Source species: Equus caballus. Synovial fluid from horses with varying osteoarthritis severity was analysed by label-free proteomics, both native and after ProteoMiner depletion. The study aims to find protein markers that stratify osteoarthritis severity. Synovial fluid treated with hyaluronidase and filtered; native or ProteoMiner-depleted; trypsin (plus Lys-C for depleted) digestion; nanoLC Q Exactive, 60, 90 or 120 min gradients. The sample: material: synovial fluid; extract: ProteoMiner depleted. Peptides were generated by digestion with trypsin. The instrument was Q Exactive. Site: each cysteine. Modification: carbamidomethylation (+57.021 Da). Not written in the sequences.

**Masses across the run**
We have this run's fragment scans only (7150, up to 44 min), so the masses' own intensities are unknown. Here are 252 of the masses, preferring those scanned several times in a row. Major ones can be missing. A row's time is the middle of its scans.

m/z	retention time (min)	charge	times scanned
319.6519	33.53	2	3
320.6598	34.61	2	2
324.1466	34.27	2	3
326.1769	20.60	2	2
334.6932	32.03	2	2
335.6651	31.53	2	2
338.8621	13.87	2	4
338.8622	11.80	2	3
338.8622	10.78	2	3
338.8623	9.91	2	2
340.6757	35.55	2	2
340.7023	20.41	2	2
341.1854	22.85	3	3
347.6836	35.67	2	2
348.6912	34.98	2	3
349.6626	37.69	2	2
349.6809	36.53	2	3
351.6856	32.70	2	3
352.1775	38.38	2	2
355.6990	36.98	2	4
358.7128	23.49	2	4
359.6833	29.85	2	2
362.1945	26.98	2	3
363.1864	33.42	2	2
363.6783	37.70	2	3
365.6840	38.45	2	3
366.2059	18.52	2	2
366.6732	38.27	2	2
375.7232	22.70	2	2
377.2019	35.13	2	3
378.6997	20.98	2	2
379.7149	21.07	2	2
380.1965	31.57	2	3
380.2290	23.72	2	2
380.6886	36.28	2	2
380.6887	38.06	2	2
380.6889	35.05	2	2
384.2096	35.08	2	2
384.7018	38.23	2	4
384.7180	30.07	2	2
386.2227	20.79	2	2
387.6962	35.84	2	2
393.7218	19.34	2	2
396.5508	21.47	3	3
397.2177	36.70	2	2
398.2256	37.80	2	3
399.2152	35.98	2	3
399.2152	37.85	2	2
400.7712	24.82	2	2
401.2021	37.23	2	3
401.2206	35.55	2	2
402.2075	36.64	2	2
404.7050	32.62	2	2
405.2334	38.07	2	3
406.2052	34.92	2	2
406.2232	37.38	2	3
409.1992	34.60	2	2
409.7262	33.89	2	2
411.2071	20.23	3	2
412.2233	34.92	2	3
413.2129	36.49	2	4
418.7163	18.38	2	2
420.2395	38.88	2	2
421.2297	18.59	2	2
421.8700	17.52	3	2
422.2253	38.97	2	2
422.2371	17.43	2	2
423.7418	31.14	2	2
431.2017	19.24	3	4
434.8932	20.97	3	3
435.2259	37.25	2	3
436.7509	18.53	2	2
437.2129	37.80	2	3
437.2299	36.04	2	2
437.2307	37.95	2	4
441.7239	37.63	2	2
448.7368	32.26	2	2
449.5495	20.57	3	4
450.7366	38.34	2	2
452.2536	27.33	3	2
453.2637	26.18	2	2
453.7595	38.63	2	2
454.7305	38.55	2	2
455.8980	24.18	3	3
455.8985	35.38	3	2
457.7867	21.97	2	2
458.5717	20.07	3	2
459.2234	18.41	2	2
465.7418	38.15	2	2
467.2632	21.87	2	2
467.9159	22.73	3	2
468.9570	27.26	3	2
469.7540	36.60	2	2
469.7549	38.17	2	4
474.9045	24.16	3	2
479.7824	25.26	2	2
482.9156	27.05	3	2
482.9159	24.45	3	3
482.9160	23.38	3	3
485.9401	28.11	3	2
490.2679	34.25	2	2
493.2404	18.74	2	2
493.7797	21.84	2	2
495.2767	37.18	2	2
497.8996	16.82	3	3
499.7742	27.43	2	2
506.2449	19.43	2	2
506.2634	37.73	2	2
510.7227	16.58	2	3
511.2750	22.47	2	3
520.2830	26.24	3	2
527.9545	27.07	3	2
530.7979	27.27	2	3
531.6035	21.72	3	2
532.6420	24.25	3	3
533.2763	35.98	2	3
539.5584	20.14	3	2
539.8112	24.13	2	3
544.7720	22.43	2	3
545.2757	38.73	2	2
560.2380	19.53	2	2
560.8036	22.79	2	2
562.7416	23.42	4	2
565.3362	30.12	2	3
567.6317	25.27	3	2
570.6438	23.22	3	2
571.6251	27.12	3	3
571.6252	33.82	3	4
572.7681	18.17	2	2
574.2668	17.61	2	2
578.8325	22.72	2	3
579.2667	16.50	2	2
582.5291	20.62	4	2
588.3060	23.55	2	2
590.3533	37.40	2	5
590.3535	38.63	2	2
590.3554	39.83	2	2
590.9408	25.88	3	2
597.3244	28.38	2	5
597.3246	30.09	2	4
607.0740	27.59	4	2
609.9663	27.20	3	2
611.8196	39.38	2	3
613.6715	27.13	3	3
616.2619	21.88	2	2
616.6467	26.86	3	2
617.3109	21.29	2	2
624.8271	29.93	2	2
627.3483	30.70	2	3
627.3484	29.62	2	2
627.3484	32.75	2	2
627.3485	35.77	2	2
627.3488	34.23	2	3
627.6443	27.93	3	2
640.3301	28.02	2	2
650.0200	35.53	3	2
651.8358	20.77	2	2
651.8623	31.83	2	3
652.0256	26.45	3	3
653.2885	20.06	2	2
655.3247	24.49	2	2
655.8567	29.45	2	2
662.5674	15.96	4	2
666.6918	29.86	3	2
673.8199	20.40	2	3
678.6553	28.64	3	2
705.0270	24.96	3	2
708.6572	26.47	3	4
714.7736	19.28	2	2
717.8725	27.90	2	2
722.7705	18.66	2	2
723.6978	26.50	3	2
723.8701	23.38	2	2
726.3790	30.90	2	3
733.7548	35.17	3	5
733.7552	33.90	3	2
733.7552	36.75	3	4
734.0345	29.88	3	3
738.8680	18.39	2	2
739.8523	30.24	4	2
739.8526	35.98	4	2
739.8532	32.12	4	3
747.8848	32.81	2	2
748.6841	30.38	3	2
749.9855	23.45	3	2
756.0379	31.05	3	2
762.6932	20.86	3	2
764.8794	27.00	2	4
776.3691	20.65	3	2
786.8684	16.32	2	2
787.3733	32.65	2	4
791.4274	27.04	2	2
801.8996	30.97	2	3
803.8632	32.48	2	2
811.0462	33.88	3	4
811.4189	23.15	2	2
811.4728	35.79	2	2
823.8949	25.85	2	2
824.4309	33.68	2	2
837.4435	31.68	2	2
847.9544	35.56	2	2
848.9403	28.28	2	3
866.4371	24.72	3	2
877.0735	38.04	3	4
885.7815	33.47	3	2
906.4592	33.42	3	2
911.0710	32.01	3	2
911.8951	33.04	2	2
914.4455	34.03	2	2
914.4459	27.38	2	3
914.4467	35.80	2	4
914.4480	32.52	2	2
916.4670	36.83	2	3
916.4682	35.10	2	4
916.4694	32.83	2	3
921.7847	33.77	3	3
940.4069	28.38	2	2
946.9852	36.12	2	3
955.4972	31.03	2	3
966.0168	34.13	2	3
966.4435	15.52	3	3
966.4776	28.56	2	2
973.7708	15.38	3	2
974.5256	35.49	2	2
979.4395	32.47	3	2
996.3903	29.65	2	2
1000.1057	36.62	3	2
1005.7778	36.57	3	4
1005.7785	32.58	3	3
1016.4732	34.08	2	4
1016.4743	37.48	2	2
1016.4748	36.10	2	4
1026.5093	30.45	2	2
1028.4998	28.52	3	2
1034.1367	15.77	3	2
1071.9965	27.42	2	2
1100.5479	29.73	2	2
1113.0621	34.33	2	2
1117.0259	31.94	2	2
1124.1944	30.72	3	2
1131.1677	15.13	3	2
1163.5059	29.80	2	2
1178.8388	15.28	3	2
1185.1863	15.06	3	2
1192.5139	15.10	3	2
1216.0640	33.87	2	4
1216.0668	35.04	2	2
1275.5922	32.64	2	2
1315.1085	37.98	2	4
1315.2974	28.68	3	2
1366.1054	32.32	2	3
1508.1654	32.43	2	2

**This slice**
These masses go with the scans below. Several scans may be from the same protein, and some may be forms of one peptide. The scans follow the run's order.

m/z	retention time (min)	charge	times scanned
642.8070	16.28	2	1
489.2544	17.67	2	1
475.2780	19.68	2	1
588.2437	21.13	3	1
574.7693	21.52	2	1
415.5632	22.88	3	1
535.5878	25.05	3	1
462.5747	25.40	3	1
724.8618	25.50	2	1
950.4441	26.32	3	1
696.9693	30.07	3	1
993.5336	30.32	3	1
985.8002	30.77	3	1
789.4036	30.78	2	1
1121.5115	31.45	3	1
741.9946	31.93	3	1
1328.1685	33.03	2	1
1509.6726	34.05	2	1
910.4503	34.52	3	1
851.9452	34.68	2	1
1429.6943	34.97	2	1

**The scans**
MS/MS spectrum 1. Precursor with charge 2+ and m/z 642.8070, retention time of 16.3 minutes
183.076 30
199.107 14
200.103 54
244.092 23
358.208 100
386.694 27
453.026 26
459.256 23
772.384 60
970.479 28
Possible peptides:
  AQDPTPSETPGGK (90%)
From: Heme oxygenase 1 (HMOX1, A0A9L0R3K7)
What each peak is: y4 (358.208), y5 (459.256), y8 (772.384), y8 2+ (386.694), y10 (970.479), b2 (200.103), b2-NH3 (183.076), int. PT (199.107), int. QD (244.092)

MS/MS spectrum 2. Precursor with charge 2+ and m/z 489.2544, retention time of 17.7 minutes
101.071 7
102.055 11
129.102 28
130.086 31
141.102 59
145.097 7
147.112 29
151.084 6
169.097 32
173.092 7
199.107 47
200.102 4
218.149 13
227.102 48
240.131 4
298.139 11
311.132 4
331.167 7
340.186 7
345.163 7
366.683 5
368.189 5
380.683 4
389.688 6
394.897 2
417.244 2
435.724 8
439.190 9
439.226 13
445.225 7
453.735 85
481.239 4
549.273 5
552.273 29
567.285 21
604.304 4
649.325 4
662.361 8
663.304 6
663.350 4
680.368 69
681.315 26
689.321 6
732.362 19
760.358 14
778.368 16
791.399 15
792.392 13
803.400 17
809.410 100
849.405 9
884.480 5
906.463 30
Possible peptides: no confident match

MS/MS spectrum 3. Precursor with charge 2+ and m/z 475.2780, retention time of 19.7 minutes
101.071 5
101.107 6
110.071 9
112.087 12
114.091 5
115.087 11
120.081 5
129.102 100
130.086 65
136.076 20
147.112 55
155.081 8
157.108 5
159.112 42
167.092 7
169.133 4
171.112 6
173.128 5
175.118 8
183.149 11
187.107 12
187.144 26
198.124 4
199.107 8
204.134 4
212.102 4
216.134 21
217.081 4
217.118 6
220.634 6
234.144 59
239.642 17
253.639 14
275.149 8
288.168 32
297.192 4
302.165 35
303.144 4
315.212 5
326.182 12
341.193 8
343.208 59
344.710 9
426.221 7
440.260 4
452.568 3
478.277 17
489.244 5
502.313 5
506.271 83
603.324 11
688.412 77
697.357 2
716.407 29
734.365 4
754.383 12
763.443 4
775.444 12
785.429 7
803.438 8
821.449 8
Possible peptides:
  SVRYPISK (99%)
From: Aggrecan core protein (ACAN, F7C3C6)
What each peak is: y1 (147.112), y2 (234.144), y6 (763.443), b2 (187.107), b3 (343.208), b4 (506.271), b4 2+ (253.639), b5 (603.324), b5 2+ (302.165), b6 (716.407), b7 (803.438), y1-H2O (129.102), y1-NH3 (130.086), y2-H2O (216.134), y2-NH3 (217.118), b3-NH3 (326.182), b4-NH3 (489.244), b7-H2O (785.429), a2 (159.112), a3 (315.212), a4 (478.277), a6 (688.412), a7 (775.444), imm K (101.107), imm R-NH3 (112.087), imm Y (136.076)

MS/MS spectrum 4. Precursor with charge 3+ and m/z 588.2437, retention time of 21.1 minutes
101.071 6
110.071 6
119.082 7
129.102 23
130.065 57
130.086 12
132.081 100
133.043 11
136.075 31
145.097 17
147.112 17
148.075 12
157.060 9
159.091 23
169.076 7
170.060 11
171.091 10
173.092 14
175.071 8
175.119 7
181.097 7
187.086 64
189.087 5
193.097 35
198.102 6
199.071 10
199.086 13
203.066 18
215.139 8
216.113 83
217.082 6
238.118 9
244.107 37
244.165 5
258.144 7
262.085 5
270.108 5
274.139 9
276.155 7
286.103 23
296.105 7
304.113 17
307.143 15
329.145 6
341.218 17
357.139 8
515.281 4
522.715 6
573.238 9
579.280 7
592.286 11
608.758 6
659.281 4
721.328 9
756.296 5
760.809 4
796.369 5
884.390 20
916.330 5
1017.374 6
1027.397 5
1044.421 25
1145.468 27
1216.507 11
Possible peptides:
  GWSDTATCYERECK (99%)
From: Complement factor H (CFH, F7E3H8)
What each peak is: y1 (147.112), y2 (307.143), y4 (592.286), y5 (721.328), y6 (884.390), y7 (1044.421), y7 2+ (522.715), y8 (1145.468), y8 2+ (573.238), y9 (1216.507), y9 2+ (608.758), y10 2+ (659.281), b2 (244.107), y1-H2O (129.102), y1-NH3 (130.086), y7-NH3 (1027.397), a2 (216.113), int. TAT (274.139), int. SDT-H2O (286.103), int. SDT (304.113), imm C(cam) (133.043), imm Y (136.075), imm W (159.091)

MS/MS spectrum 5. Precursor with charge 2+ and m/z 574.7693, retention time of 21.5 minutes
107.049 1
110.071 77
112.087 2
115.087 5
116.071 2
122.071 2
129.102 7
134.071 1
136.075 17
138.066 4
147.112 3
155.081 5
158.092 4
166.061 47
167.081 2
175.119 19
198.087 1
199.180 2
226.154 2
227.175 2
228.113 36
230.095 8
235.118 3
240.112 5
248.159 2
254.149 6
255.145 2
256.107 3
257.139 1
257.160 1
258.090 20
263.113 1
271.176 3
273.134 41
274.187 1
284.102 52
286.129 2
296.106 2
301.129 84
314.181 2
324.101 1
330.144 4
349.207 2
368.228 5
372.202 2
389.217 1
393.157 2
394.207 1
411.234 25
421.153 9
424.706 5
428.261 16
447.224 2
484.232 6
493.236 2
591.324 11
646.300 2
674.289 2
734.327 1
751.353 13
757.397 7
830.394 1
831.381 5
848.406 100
Possible peptides:
  YHPCYPGVR (99%)
From: Thrombospondin-4 (THBS4, F7E0P3)
What each peak is: y1 (175.119), y2 (274.187), y4 (428.261), y5 (591.324), y6 (751.353), y7 (848.406), y7 2+ (424.706), y8 2+ (493.236), b2 (301.129), y1-NH3 (158.092), y2-NH3 (257.160), y3-NH3 (314.181), y4-NH3 (411.234), y6-NH3 (734.327), y7-NH3 (831.381), a2 (273.134), int. PG (155.081), int. PC-CO (230.095), int. HP (235.118), int. PGV (254.149), int. PC (258.090), int. CY-CO (296.106), int. CY (324.101), int. PCY (421.153), imm H (110.071), imm R-NH3 (112.087), imm Y (136.075)

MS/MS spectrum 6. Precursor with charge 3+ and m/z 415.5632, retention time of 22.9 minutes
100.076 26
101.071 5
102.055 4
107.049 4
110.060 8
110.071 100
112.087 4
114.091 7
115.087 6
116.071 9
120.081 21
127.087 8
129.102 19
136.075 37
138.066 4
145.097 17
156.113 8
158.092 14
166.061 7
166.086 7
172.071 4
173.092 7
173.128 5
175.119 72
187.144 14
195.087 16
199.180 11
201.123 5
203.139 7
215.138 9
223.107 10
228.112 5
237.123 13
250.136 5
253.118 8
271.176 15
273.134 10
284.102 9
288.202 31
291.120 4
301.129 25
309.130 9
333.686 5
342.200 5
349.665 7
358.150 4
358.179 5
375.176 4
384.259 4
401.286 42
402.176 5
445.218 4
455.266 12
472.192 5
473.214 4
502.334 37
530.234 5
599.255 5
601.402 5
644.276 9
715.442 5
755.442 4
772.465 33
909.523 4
Possible peptides:
  ATYHGNVTLLR (99%)
From: Fatty acid synthase (FASN, F7DDN1)
What each peak is: y1 (175.119), y2 (288.202), y3 (401.286), y4 (502.334), y5 (601.402), y6 (715.442), y7 (772.465), y8 (909.523), y8 2+ (455.266), b2 (173.092), b4 (473.214), b5 (530.234), b6 (644.276), y1-NH3 (158.092), y2-NH3 (271.176), y3-NH3 (384.259), y7-NH3 (755.442), a2 (145.097), a4 (445.218), int. GN (172.071), int. VT-CO (173.128), int. TL-CO (187.144), int. HG (195.087), int. VT (201.123), int. TL (215.138), int. YH-CO (273.134), int. YH (301.129), int. HGN (309.130), int. YHG (358.150), int. TYH (402.176), int. YHGN (472.192), imm H (110.071), imm R-NH3 (112.087), imm Y (136.075)

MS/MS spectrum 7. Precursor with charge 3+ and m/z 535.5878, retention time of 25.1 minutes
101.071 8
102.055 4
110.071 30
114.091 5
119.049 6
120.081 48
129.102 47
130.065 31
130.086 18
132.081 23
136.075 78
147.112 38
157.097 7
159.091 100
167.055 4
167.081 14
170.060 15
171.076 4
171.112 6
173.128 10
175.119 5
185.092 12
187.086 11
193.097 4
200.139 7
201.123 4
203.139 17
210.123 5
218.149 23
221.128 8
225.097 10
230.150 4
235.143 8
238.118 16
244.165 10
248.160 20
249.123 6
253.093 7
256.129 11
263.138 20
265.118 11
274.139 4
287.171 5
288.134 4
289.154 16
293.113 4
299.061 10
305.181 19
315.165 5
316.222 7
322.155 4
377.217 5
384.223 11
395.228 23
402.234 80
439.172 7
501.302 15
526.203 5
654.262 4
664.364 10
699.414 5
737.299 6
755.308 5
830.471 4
Possible peptides:
  WDHSQTWYVPSAK (99%)
From: Fatty acid synthase (FASN, F7DDN1)
What each peak is: y1 (147.112), y2 (218.149), y3 (305.181), y4 (402.234), y5 (501.302), y6 (664.364), b3 (439.172), b4 (526.203), b5 (654.262), b6 (755.308), y1-H2O (129.102), y1-NH3 (130.086), y2-H2O (200.139), y2-NH3 (201.123), y3-H2O (287.171), y4-H2O (384.223), b6-H2O (737.299), int. PS-CO (157.097), int. PS-H2O (167.081), int. PS (185.092), int. HS (225.097), int. YV-CO (235.143), int. PSA-H2O (238.118), int. DH (253.093), int. PSA (256.129), int. YV (263.138), int. TW (288.134), imm Q (101.071), imm H (110.071), imm Y (136.075), imm W (159.091)

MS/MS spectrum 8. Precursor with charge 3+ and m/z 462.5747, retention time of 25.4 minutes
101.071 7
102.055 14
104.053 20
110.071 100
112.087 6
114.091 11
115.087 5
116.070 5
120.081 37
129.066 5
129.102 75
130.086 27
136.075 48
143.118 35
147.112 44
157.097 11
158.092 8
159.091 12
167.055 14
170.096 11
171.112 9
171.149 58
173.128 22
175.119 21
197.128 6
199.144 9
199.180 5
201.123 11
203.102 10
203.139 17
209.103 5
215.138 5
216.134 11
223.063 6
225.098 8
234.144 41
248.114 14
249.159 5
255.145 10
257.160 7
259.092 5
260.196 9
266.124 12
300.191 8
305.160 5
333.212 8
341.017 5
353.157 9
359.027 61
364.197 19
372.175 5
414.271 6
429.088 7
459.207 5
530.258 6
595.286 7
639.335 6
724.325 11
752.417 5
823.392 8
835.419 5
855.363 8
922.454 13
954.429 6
Possible peptides:
  VVGAHSLEEMVSK (99%)
From: 6-phosphogluconate dehydrogenase, decarboxylating (PGD, A0A9L0TPP8)
What each peak is: y1 (147.112), y2 (234.144), y3 (333.212), y7 (835.419), y9 2+ (530.258), b2 (199.144), b9 (922.454), y1-H2O (129.102), y1-NH3 (130.086), y2-H2O (216.134), y6-NH3 2+ (353.157), a2 (171.149), int. GAH (266.124), int. LEE (372.175), int. SLEE (459.207), imm E (102.055), imm M (104.053), imm H (110.071)

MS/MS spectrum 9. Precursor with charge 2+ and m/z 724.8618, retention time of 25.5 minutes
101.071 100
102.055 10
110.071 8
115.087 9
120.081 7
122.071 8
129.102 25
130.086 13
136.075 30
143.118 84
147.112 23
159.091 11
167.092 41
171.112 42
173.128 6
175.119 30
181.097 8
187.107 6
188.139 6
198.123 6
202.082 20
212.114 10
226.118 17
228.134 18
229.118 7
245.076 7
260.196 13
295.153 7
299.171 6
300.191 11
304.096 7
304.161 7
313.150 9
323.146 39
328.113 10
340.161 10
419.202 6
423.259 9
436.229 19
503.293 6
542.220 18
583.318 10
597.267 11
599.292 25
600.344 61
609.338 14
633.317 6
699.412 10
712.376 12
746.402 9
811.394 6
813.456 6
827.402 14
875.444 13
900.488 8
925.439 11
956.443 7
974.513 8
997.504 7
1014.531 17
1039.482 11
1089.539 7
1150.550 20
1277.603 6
Possible peptides:
  GLQPQNSDWYLK (99%)
From: Ras GTPase-activating-like protein IQGAP1 (IQGAP1, A0A3Q2HXB2)
What each peak is: y1 (147.112), y2 (260.196), y3 (423.259), y4 (609.338), y6 (811.394), y7 (925.439), y9 (1150.550), b2 (171.112), b3 (299.171), y1-H2O (129.102), y1-NH3 (130.086), a2 (143.118), int. PQN (340.161), int. PQNSD (542.220), imm Q (101.071), imm Y (136.075), imm W (159.091)

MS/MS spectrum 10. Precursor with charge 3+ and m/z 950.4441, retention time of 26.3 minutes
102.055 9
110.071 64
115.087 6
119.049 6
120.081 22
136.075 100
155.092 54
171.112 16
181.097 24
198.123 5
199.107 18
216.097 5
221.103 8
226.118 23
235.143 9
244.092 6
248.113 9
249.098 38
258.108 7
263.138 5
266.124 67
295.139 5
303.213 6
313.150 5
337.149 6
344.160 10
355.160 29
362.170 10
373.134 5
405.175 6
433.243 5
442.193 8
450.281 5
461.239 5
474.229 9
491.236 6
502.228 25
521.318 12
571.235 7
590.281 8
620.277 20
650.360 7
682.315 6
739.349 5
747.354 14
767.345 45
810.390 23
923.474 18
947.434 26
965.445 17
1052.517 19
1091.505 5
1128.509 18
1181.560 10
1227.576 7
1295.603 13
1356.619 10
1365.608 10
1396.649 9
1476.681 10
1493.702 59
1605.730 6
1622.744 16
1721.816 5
Possible peptides:
  HQPQEFPTYVEPTNEEICEAFRK (99%)
From: Vitamin D-binding protein (GC, F6T0P6)
What each peak is: y2 (303.213), y3 (450.281), y4 (521.318), y5 (650.360), y6 (810.390), y7 (923.474), y8 (1052.517), y9 (1181.560), y10 (1295.603), y11 (1396.649), y12 (1493.702), y12 2+ (747.354), y13 (1622.744), y14 (1721.816), b2 (266.124), b4 (491.236), b5 (620.277), b6 (767.345), b8 (965.445), b9 (1128.509), b10 (1227.576), b11 (1356.619), y12-NH3 (1476.681), y13-NH3 (1605.730), b2-H2O (248.113), b2-NH3 (249.098), b8-H2O (947.434), a6 (739.349), int. PT-CO (171.112), int. PT-H2O (181.097), int. QP-CO (198.123), int. PT (199.107), int. TN (216.097), int. QP (226.118), int. YV-CO (235.143), int. NE (244.092), int. QE (258.108), int. YV (263.138), int. PTN-H2O (295.139), int. PTN (313.150), int. PQE-H2O (337.149), int. PTY-H2O (344.160), int. PQE (355.160), int. PTY (362.170), int. NEE (373.134), int. QEF (405.175), int. EPTN (442.193), int. PTYV (461.239), int. PQEF (502.228), int. PTNEE (571.235), int. PTYVE (590.281), imm E (102.055), imm H (110.071), imm F (120.081), imm Y (136.075)

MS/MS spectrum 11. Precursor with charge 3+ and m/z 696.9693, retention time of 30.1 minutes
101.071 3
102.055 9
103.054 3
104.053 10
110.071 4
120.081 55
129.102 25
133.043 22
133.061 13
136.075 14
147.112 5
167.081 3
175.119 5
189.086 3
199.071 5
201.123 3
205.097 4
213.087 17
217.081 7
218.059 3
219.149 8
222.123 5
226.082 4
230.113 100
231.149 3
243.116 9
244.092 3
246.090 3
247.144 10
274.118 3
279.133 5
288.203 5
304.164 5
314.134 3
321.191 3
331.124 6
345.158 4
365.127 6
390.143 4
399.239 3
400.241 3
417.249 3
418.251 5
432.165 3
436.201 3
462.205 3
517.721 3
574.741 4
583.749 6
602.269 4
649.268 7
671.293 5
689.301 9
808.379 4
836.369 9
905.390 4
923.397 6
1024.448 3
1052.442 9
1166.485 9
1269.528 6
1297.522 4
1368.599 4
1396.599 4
Possible peptides:
  CRDLGSFSENMVVFGCPN (99%)
From: Complement C3 (C3, A0A9L0RG95)
What each peak is: y1 (133.061), y2 (230.113), y3 (390.143), b3 (432.165), b5 (602.269), b6 (689.301), b6 2+ (345.158), b7 (836.369), b8 (923.397), b8 2+ (462.205), b9 (1052.442), b10 (1166.485), b10 2+ (583.749), b11 (1297.522), b11 2+ (649.268), b12 (1396.599), y2-NH3 (213.087), b6-H2O (671.293), b8-H2O (905.390), b9-H2O 2+ (517.721), b10-H2O 2+ (574.741), a1 (133.043), a7 (808.379), a9 (1024.448), a11 (1269.528), a12 (1368.599), int. SE-CO (189.086), int. SE-H2O (199.071), int. FG (205.097), int. SE (217.081), int. GC (218.059), int. VF-CO (219.149), int. EN-H2O (226.082), int. EN (244.092), int. NM (246.090), int. VF (247.144), int. VFG (304.164), int. SEN (331.124), int. FGC (365.127), imm E (102.055), imm M (104.053), imm F (120.081)

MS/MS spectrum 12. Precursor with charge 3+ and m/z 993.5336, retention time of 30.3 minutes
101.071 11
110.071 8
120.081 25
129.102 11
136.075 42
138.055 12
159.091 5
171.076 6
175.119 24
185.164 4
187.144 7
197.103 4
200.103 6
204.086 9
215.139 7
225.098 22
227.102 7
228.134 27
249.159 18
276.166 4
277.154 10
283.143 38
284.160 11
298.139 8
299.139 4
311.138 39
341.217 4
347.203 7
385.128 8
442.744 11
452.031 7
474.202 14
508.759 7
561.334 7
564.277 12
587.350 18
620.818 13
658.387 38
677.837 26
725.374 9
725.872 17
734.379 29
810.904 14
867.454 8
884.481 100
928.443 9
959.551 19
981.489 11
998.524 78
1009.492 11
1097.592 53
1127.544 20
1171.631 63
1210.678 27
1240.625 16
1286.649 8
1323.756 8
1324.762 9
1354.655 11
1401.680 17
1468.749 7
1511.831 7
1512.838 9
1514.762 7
Possible peptides:
  EDGLTRQQAQLNLSTLLVNPEAPTLTR (99%)
From: Fatty acid synthase (FASN, F7DDN1)
What each peak is: y1 (175.119), y2 (276.166), y5 (587.350), y6 (658.387), y8 (884.481), y8 2+ (442.744), y9 (998.524), y10 (1097.592), y11 (1210.678), y12 (1323.756), y14 (1511.831), b8 (928.443), b10 (1127.544), b10 2+ (564.277), b11 (1240.625), b11 2+ (620.818), b12 (1354.655), b12 2+ (677.837), b13 2+ (734.379), y8-NH3 (867.454), b13-H2O 2+ (725.374), b13-NH3 2+ (725.872), int. LT-CO (187.144), int. QA (200.103), int. LT (215.139), int. PE (227.102), int. LN (228.134), int. PEA (298.139), int. LNL (341.217), imm Q (101.071), y12 13C (1324.762), y14 13C (1512.838)
Likely interfering peptide: FYYIDDPNGLEVTITAR/2 at m/z 994.00, with b2 (311.138), y3 (347.203), b3 (474.202), y5 (561.334), y9 (959.551)

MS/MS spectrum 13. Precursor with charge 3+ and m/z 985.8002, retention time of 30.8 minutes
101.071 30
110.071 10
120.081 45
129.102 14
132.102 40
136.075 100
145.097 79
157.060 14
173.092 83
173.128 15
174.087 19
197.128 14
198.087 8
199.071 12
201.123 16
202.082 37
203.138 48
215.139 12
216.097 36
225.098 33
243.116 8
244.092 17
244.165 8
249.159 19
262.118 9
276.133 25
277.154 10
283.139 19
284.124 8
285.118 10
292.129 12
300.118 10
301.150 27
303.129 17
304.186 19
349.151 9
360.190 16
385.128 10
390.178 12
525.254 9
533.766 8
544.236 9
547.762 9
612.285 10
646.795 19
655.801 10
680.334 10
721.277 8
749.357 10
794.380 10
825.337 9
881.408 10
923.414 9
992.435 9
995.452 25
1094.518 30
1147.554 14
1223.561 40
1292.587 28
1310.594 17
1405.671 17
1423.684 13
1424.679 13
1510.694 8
Possible peptides:
  NSVNELSHNVESISQSSSSNFQYITAL (99%)
From: Fibrinogen beta chain (FGB, F6PH38)
What each peak is: y1 (132.102), y2 (203.138), y3 (304.186), b2 (202.082), b3 (301.150), b5 (544.236), b8 (881.408), b9 (995.452), b10 (1094.518), b10 2+ (547.762), b11 (1223.561), b11 2+ (612.285), b12 (1310.594), b12 2+ (655.801), b13 (1423.684), b3-H2O (283.139), b3-NH3 (284.124), b12-H2O (1292.587), b12-H2O 2+ (646.795), b13-H2O (1405.671), a2 (174.087), int. TA-CO (145.097), int. TA (173.092), int. LS-CO (173.128), int. IT-H2O (197.128), int. SQ-H2O (198.087), int. LS (201.123), int. IT (215.139), int. SQ (216.097), int. SH (225.098), int. NE (244.092), int. YI-CO (249.159), int. NF (262.118), int. FQ (276.133), int. YI (277.154), int. SQS-H2O (285.118), int. QY (292.129), int. SQS (303.129), int. SNF (349.151), int. NFQ (390.178), imm Q (101.071), imm H (110.071), imm F (120.081), imm Y (136.075), b13 13C (1424.679)

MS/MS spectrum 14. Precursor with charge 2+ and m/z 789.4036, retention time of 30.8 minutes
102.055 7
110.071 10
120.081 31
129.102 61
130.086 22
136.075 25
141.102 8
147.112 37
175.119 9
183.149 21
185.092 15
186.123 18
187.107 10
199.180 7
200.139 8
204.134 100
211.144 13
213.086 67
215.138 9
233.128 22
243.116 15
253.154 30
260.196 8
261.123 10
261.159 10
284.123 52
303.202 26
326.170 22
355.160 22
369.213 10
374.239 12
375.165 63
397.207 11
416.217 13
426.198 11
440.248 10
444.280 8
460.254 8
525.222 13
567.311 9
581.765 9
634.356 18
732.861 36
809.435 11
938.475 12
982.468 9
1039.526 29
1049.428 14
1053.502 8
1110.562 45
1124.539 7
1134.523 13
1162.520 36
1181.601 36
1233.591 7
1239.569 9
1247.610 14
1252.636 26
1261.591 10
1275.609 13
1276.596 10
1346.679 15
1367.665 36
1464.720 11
Possible peptides:
  LPDAAATELEELVGK and a sodium ion in place of a proton (+21.982 Da), position not fixed by the fragments (90%)
From: Vitamin D-binding protein (GC, F6T0P6)
What each peak is: y1 (147.112), y2 (204.134), y3 (303.202), y5 (567.311), y7 (809.435), y8 (938.475), y9 (1039.526), y10 (1110.562), y11 (1181.601), y12 (1252.636), y13 (1367.665), y14 (1464.720), y14 2+ (732.861), b2 (211.144), b3 (326.170), b4 (397.207), b11 (1162.520), b12 (1275.609), y1-H2O (129.102), y1-NH3 (130.086), y2-H2O (186.123), y2-NH3 (187.107), a2 (183.149), a4 (369.213), a11 (1134.523), a12 (1247.610), int. PD-CO (185.092), int. PD (213.086), int. PDA (284.123), int. PDAA (355.160), int. PDAAA (426.198), imm E (102.055)

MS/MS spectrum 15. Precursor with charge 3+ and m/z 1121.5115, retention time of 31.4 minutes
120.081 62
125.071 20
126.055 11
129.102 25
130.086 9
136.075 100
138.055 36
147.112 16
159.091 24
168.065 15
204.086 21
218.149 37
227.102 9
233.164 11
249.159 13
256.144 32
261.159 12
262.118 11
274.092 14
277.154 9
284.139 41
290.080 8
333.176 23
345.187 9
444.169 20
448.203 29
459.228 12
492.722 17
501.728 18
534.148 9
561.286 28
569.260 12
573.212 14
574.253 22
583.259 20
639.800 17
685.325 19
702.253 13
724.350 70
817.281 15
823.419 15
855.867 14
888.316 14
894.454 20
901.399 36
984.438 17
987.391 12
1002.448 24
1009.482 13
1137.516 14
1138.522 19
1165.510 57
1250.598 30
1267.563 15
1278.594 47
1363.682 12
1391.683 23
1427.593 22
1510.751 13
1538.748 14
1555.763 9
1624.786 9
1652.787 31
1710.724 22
Possible peptides:
  TSRNPETDTYILFNPWCEEDAVYLDDAK (99%)
From: Coagulation factor XIII A chain (F13A1, F6UZI2)
What each peak is: y1 (147.112), y2 (218.149), y3 (333.176), y4 (448.203), y5 (561.286), y6 (724.350), y7 (823.419), y8 (894.454), y9 (1009.482), y10 (1138.522), y11 (1267.563), y12 (1427.593), y14 (1710.724), y14 2+ (855.867), b3 (345.187), b4 (459.228), b6 (685.325), b8 (901.399), b9 (1002.448), b9 2+ (501.728), b10 (1165.510), b10 2+ (583.259), b11 (1278.594), b11 2+ (639.800), b12 (1391.683), b13 (1538.748), b14 (1652.787), y1-H2O (129.102), y1-NH3 (130.086), b9-H2O (984.438), b9-H2O 2+ (492.722), b10-H2O 2+ (574.253), a10 (1137.516), a11 (1250.598), a12 (1363.682), a13 (1510.751), a14 (1624.786), int. PE (227.102), int. LF-CO (233.164), int. YI-CO (249.159), int. PW-CO (256.144), int. LF (261.159), int. FN (262.118), int. YI (277.154), int. PW (284.139), int. CE (290.080), int. PWC (444.169), int. CEED (534.148), int. PWCE (573.212), int. PWCEE (702.253), int. PWCEED (817.281), imm F (120.081), imm Y (136.075), imm W (159.091)

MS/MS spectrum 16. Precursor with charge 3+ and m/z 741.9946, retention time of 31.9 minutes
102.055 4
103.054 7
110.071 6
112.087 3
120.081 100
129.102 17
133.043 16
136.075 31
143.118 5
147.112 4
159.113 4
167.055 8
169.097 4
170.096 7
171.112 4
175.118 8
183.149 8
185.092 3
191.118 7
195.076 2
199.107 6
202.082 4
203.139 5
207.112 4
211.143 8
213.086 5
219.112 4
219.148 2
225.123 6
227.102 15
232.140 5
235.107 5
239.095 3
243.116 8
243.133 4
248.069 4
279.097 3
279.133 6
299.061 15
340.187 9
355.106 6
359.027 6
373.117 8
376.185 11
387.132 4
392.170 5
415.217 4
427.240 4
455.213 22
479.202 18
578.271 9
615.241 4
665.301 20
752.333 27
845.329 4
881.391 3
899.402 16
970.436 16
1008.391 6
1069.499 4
Possible peptides:
  ETCPELDYFVAFSSVSCGR (99%)
From: Fatty acid synthase (FASN, F7DDN1)
What each peak is: y1 (175.118), y2 (232.140), y3 (392.170), y4 (479.202), y5 (578.271), y6 (665.301), y7 (752.333), y8 (899.402), y9 (970.436), y10 (1069.499), b7 (845.329), b8 (1008.391), y8-H2O (881.391), b2-H2O (213.086), b3-H2O (373.117), a1 (102.055), int. VA-CO (143.118), int. VA (171.112), int. AF-CO (191.118), int. PE-CO (199.107), int. FS-CO (207.112), int. AF (219.112), int. EL-H2O (225.123), int. PE (227.102), int. FS (235.107), int. EL (243.133), int. SC (248.069), int. DY (279.097), int. PEL (340.187), int. CPE (387.132), int. PELD (455.213), imm R-NH3 (112.087), imm F (120.081), imm C(cam) (133.043), imm Y (136.075)

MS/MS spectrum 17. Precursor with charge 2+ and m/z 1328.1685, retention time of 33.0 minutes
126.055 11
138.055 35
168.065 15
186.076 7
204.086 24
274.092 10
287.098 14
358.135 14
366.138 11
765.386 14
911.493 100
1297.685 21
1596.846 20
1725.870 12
Possible peptides:
  DGNASGTTLLEALDCILPPTRPTDK (90%)
From: Elongation factor 1-alpha 1 (EEF1A1, A2Q0Z0)
What each peak is: y8 (911.493), y11 (1297.685), y14 (1596.846), y15 (1725.870), b3 (287.098), b4 (358.135)

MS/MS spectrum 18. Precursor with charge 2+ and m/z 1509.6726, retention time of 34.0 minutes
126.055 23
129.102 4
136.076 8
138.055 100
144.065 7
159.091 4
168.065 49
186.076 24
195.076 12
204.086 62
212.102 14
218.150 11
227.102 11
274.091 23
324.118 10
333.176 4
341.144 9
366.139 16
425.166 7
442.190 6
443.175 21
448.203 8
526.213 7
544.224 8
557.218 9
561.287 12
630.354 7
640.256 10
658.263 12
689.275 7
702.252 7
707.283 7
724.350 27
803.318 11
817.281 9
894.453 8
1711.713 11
Relative to scan 15, the neutral mass is about 344.18 Da lighter. Recurring here: that scan's y2, y3, y4, y5, y6 and y8. Moved by the same mass: that scan's b6 to 341.144 (b3 here), b8 to 557.218 (b5 here), b9 to 658.263 (b6 here).
Possible peptides:
  NPETDTYILFNPWCEEDAVYLDDAK (90%)
From: Coagulation factor XIII A chain (F13A1, F6UZI2)
What each peak is: y2 (218.150), y3 (333.176), y4 (448.203), y5 (561.287), y6 (724.350), y8 (894.453), b2 (212.102), b3 (341.144), b4 (442.190), b5 (557.218), b6 (658.263), y1-H2O (129.102), b2-NH3 (195.076), b3-NH3 (324.118), b4-NH3 (425.166), b6-H2O (640.256), b7-H2O (803.318), int. PETD (443.175), int. PETDT (544.224), int. PWCEE (702.252), int. PETDTY (707.283), int. PWCEED (817.281), imm Y (136.076), imm W (159.091)

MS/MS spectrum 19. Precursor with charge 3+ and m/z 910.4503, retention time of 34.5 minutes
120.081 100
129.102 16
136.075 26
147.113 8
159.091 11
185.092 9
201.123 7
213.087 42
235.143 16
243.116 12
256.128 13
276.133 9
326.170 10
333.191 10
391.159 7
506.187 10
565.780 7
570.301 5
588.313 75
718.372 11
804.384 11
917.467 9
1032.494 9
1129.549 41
Possible peptides:
  VYTATSIFQDDFVIPDISEPGTWK (90%)
From: C4a anaphylatoxin (LOC100059239, A0A9L0R7H5)
What each peak is: y1 (147.113), y2 (333.191), y5 (588.313), y7 (804.384), y8 (917.467), y9 (1032.494), y10 (1129.549), y1-H2O (129.102), y5-H2O (570.301), b7-H2O (718.372), a2 (235.143), int. PD-CO (185.092), int. SI (201.123), int. PD (213.087), int. PGT (256.128), int. FQ (276.133), int. IPD (326.170), int. FQD (391.159), int. FQDD (506.187), imm F (120.081), imm Y (136.075), imm W (159.091)

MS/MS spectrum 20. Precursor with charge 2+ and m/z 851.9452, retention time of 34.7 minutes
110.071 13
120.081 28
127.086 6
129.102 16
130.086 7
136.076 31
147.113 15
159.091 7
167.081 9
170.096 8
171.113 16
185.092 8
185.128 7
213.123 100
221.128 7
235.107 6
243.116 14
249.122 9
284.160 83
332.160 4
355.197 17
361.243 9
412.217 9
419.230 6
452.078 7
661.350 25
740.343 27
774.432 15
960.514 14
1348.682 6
Possible peptides:
  (ac)-AVAAGPSFWLGNETLK (99%)
From: Xaa-Pro dipeptidase (PEPD, A0A9L0RR29)
What each peak is: y1 (147.113), y3 (361.243), y6 (661.350), y7 (774.432), y8 (960.514), y12 (1348.682), b2 (213.123), b3 (284.160), b4 (355.197), b5 (412.217), y1-H2O (129.102), y1-NH3 (130.086), a2 (185.128), int. PS-H2O (167.081), int. VA (171.113), int. PS (185.092), int. SF (235.107), int. PSF (332.160), imm F (120.081), imm W (159.091)

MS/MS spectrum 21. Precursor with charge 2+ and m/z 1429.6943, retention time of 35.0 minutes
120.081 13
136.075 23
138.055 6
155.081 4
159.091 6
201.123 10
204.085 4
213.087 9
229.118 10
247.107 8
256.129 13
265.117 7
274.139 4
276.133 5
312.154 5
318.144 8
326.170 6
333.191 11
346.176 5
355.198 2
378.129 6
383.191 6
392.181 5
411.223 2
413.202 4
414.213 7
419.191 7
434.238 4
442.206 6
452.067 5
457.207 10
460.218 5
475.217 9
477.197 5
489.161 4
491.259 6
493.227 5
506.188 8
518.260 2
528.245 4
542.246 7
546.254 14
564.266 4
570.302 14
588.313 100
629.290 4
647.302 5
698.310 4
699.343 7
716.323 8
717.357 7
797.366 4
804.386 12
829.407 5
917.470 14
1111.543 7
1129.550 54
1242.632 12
Relative to scan 19, this peptide measures about 129.04 Da heavier. Recurring here: scan 19's y2, y5, y7, y8 and y10.
Possible peptides:
  EVYTATSIFQDDFVIPDISEPGTWK (99%)
From: C4a anaphylatoxin (LOC100059239, A0A9L0R7H5)
What each peak is: y2 (333.191), y3 (434.238), y4 (491.259), y5 (588.313), y6 (717.357), y7 (804.386), y8 (917.470), y10 (1129.550), y11 (1242.632), b2 (229.118), b3 (392.181), b4 (493.227), b5 (564.266), y5-H2O (570.302), y6-H2O (699.343), y10-H2O (1111.543), b4-H2O (475.217), b5-H2O (546.254), b6-H2O (647.302), a2 (201.123), int. PG (155.081), int. PD (213.087), int. YT-H2O (247.107), int. PGT (256.129), int. YT (265.117), int. TAT (274.139), int. FQ (276.133), int. IPD (326.170), int. DDF (378.129), int. PDIS (413.202), int. PGTW (442.206), int. DDFV (477.197), int. FQDD (506.188), int. PDISE (542.246), imm F (120.081), imm Y (136.075), imm W (159.091)

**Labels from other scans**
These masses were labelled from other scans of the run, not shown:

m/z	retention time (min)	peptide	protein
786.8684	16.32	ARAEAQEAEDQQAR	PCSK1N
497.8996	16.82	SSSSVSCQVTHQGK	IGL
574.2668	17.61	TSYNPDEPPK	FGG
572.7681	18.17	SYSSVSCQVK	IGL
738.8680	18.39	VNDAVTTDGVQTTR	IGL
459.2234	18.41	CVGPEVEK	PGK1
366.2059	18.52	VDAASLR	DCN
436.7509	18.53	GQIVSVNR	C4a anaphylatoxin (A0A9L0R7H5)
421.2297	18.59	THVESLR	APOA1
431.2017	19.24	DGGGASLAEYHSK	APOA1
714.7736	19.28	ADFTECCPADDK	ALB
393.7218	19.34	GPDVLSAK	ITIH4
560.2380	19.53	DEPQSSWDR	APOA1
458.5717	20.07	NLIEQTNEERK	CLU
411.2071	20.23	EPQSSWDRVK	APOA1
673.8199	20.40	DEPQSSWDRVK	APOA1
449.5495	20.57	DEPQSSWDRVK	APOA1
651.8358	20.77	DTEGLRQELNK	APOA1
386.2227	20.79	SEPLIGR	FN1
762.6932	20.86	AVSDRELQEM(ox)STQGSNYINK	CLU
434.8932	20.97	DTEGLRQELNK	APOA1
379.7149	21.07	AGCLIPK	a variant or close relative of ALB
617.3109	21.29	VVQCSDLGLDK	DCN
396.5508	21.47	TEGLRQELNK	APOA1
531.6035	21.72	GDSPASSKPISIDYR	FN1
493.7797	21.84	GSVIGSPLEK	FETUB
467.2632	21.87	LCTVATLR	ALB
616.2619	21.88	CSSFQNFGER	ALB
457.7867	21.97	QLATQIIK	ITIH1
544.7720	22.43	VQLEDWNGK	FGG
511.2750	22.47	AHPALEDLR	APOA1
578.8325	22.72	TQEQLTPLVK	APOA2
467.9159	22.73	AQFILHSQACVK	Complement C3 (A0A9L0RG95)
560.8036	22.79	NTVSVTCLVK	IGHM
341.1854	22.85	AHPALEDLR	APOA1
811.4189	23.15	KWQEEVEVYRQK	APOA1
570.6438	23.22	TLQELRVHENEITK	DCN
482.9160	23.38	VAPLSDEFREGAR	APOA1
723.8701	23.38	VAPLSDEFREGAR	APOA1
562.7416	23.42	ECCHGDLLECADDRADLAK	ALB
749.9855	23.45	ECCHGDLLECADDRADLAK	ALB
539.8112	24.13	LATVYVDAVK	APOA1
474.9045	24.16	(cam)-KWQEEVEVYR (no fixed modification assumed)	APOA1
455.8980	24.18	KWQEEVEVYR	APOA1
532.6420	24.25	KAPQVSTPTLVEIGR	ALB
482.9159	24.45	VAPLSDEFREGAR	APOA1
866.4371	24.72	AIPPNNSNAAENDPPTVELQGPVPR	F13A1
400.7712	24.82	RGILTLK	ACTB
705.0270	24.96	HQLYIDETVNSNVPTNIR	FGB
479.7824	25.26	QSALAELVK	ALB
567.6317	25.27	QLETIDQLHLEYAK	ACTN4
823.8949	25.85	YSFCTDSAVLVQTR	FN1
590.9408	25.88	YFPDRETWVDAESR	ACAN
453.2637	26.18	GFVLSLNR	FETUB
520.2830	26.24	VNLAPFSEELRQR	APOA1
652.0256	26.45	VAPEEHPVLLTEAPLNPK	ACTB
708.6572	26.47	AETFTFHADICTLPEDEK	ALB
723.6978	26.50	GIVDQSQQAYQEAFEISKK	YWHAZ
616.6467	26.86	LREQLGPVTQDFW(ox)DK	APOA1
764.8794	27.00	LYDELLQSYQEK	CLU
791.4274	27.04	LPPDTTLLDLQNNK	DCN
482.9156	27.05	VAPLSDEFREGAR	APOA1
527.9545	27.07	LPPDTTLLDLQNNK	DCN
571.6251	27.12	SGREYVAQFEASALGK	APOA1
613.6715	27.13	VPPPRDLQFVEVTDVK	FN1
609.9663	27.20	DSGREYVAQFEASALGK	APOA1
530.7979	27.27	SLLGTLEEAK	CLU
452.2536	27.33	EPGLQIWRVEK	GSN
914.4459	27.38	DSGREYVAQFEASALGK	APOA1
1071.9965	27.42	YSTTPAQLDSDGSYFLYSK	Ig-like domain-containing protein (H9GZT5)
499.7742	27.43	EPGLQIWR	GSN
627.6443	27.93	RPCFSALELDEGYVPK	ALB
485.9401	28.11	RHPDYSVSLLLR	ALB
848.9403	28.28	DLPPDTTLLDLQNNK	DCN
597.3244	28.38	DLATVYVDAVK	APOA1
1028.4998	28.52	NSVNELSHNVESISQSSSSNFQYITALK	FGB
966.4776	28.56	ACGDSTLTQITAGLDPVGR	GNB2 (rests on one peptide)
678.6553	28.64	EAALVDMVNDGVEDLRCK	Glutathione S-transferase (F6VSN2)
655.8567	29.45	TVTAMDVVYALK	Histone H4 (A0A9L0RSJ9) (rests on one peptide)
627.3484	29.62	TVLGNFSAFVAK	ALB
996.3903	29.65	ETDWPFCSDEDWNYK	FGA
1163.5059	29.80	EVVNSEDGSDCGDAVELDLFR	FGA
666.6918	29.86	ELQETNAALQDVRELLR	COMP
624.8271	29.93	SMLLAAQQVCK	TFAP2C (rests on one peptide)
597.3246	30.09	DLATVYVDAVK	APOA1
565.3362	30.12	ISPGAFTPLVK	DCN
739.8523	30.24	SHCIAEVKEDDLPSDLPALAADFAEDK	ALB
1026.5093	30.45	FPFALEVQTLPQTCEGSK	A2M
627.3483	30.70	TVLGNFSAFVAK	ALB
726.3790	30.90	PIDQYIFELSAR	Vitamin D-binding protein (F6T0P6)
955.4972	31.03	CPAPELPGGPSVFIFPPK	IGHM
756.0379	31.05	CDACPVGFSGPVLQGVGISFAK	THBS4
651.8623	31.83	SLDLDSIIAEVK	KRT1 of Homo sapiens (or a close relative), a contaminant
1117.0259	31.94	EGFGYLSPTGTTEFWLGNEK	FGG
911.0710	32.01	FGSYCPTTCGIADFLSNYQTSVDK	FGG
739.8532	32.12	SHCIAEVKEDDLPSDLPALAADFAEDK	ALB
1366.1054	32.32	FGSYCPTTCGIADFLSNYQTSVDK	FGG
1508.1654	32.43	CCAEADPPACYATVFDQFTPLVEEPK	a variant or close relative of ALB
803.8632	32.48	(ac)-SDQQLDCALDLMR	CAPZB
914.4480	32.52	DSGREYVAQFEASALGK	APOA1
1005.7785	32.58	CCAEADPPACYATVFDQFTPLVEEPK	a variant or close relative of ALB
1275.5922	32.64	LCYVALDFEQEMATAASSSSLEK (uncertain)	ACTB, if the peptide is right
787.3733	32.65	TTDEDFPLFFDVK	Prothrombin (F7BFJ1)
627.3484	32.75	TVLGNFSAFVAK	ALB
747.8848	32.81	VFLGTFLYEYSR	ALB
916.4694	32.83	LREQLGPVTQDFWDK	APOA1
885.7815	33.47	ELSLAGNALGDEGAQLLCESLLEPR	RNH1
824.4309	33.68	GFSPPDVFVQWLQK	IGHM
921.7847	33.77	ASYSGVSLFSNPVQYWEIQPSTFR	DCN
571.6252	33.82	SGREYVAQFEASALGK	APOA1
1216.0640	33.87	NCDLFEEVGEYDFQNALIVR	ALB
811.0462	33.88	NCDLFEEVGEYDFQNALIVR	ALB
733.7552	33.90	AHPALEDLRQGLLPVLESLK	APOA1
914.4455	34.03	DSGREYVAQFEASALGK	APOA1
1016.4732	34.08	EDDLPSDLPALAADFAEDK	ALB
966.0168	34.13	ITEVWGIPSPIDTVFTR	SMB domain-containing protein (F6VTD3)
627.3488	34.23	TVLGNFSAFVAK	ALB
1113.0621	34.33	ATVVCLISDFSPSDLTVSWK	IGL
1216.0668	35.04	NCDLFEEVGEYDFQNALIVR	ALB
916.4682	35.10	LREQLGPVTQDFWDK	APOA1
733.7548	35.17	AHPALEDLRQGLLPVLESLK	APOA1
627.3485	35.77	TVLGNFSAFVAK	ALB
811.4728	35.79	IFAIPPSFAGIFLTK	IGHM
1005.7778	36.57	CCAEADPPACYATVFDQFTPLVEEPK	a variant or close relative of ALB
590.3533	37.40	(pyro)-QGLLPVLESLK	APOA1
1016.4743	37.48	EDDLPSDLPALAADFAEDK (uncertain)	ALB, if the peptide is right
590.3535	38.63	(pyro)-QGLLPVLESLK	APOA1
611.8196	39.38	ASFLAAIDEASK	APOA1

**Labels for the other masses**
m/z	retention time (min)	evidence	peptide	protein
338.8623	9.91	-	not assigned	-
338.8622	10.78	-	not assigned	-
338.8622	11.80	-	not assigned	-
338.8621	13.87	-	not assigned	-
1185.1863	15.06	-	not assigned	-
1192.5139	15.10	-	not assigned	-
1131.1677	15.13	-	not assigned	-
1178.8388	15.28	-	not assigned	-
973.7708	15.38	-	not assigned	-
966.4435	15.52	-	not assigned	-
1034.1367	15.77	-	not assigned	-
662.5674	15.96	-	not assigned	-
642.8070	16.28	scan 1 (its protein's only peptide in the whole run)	AQDPTPSETPGGK	HMOX1 (rests on one peptide)
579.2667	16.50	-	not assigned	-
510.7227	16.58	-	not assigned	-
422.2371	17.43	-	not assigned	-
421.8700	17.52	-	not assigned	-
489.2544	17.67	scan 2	not assigned	-
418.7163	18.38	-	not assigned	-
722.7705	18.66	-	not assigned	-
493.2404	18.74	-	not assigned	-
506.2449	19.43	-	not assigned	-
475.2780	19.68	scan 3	SVRYPISK	ACAN
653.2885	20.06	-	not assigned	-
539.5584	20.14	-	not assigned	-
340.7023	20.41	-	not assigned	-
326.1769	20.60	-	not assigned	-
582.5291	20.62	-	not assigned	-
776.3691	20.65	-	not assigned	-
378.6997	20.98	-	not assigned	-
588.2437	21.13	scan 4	GWSDTATCYERECK	CFH
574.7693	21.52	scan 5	YHPCYPGVR	THBS4
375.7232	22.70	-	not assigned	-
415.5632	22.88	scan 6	ATYHGNVTLLR	FASN
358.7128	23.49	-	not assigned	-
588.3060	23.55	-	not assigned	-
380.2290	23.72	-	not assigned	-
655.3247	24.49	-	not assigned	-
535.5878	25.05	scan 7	WDHSQTWYVPSAK	FASN
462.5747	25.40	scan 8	VVGAHSLEEMVSK	PGD
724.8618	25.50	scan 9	GLQPQNSDWYLK	IQGAP1
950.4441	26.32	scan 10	HQPQEFPTYVEPTNEEICEAFRK	Vitamin D-binding protein (F6T0P6)
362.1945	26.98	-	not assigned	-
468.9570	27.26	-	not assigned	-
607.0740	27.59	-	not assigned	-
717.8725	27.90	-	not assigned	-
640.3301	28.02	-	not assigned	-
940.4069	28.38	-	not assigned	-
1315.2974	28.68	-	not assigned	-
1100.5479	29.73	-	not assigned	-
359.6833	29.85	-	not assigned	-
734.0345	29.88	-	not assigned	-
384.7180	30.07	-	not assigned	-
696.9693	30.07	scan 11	CRDLGSFSENMVVFGCPN	Complement C3 (A0A9L0RG95)
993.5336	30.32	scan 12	EDGLTRQQAQLNLSTLLVNPEAPTLTR	FASN
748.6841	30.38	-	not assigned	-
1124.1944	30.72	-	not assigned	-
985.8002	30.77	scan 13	NSVNELSHNVESISQSSSSNFQYITAL	FGB
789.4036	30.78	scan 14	LPDAAATELEELVGK with a sodium ion in place of a proton (+21.982 Da); the site is not settled	Vitamin D-binding protein (F6T0P6)
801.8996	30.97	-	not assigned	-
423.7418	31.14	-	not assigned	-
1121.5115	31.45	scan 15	TSRNPETDTYILFNPWCEEDAVYLDDAK	F13A1
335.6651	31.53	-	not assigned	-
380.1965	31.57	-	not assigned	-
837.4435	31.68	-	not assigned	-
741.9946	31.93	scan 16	ETCPELDYFVAFSSVSCGR	FASN
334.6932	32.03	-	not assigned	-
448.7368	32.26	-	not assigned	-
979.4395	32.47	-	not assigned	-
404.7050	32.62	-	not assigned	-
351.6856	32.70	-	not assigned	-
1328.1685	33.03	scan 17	DGNASGTTLLEALDCILPPTRPTDK	EEF1A1
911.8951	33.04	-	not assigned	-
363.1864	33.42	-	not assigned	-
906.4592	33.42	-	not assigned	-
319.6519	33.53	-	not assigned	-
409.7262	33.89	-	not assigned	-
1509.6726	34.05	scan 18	NPETDTYILFNPWCEEDAVYLDDAK	F13A1
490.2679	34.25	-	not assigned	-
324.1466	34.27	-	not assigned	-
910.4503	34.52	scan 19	VYTATSIFQDDFVIPDISEPGTWK	C4a anaphylatoxin (A0A9L0R7H5)
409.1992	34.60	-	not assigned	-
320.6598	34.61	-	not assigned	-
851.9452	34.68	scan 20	(ac)-AVAAGPSFWLGNETLK	PEPD
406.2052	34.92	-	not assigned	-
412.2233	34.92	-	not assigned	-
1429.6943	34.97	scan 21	EVYTATSIFQDDFVIPDISEPGTWK	C4a anaphylatoxin (A0A9L0R7H5)
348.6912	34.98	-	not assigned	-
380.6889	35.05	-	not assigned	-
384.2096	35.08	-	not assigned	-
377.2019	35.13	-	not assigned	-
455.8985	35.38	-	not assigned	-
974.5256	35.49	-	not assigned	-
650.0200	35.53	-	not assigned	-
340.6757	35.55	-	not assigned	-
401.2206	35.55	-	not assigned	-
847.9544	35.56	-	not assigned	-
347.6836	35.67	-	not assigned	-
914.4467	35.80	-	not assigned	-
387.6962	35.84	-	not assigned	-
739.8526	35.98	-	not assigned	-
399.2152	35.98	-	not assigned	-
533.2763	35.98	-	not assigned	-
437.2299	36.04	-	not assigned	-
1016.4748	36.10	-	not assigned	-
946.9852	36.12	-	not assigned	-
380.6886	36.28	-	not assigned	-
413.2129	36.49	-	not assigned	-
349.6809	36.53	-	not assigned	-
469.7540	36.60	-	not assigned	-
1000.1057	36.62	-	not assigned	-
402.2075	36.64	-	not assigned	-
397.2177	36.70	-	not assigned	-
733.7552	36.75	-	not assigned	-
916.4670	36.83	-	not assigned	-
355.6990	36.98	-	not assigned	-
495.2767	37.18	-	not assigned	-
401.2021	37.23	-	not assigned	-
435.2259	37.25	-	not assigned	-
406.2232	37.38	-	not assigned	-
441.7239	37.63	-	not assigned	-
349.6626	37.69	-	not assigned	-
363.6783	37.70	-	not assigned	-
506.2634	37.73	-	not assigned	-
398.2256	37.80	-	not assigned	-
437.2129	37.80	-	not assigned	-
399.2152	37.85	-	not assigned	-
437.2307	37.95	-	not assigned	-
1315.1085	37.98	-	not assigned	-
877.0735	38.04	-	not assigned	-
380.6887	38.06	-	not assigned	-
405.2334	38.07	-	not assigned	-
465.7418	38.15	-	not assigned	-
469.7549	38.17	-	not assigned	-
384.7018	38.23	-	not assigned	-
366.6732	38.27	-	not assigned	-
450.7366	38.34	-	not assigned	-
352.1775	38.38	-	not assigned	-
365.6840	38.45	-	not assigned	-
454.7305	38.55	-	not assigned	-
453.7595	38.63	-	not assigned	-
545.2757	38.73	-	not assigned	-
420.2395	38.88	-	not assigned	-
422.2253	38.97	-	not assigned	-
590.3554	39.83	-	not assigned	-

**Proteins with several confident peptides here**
- Scans 6, 7, 12 and 16: 4 peptides of Fatty acid synthase (FASN, F7DDN1). These scans cover residues 914-926, 2090-2108, 2290-2316 and 2520-2530 of its 2594 residues.
- Scans 10 and 14: 2 peptides of Vitamin D-binding protein (GC, F6T0P6). These scans cover residues 142-164 and 444-458 of its 488 residues.
- Scans 15 and 18: 2 peptides of Coagulation factor XIII A chain (F13A1, F6UZI2). These scans cover residues 173-200 of its 732 residues.
- Scans 19 and 21: 2 peptides of C4a anaphylatoxin (LOC100059239, A0A9L0R7H5). These scans cover residues 190-214 of its 1744 residues.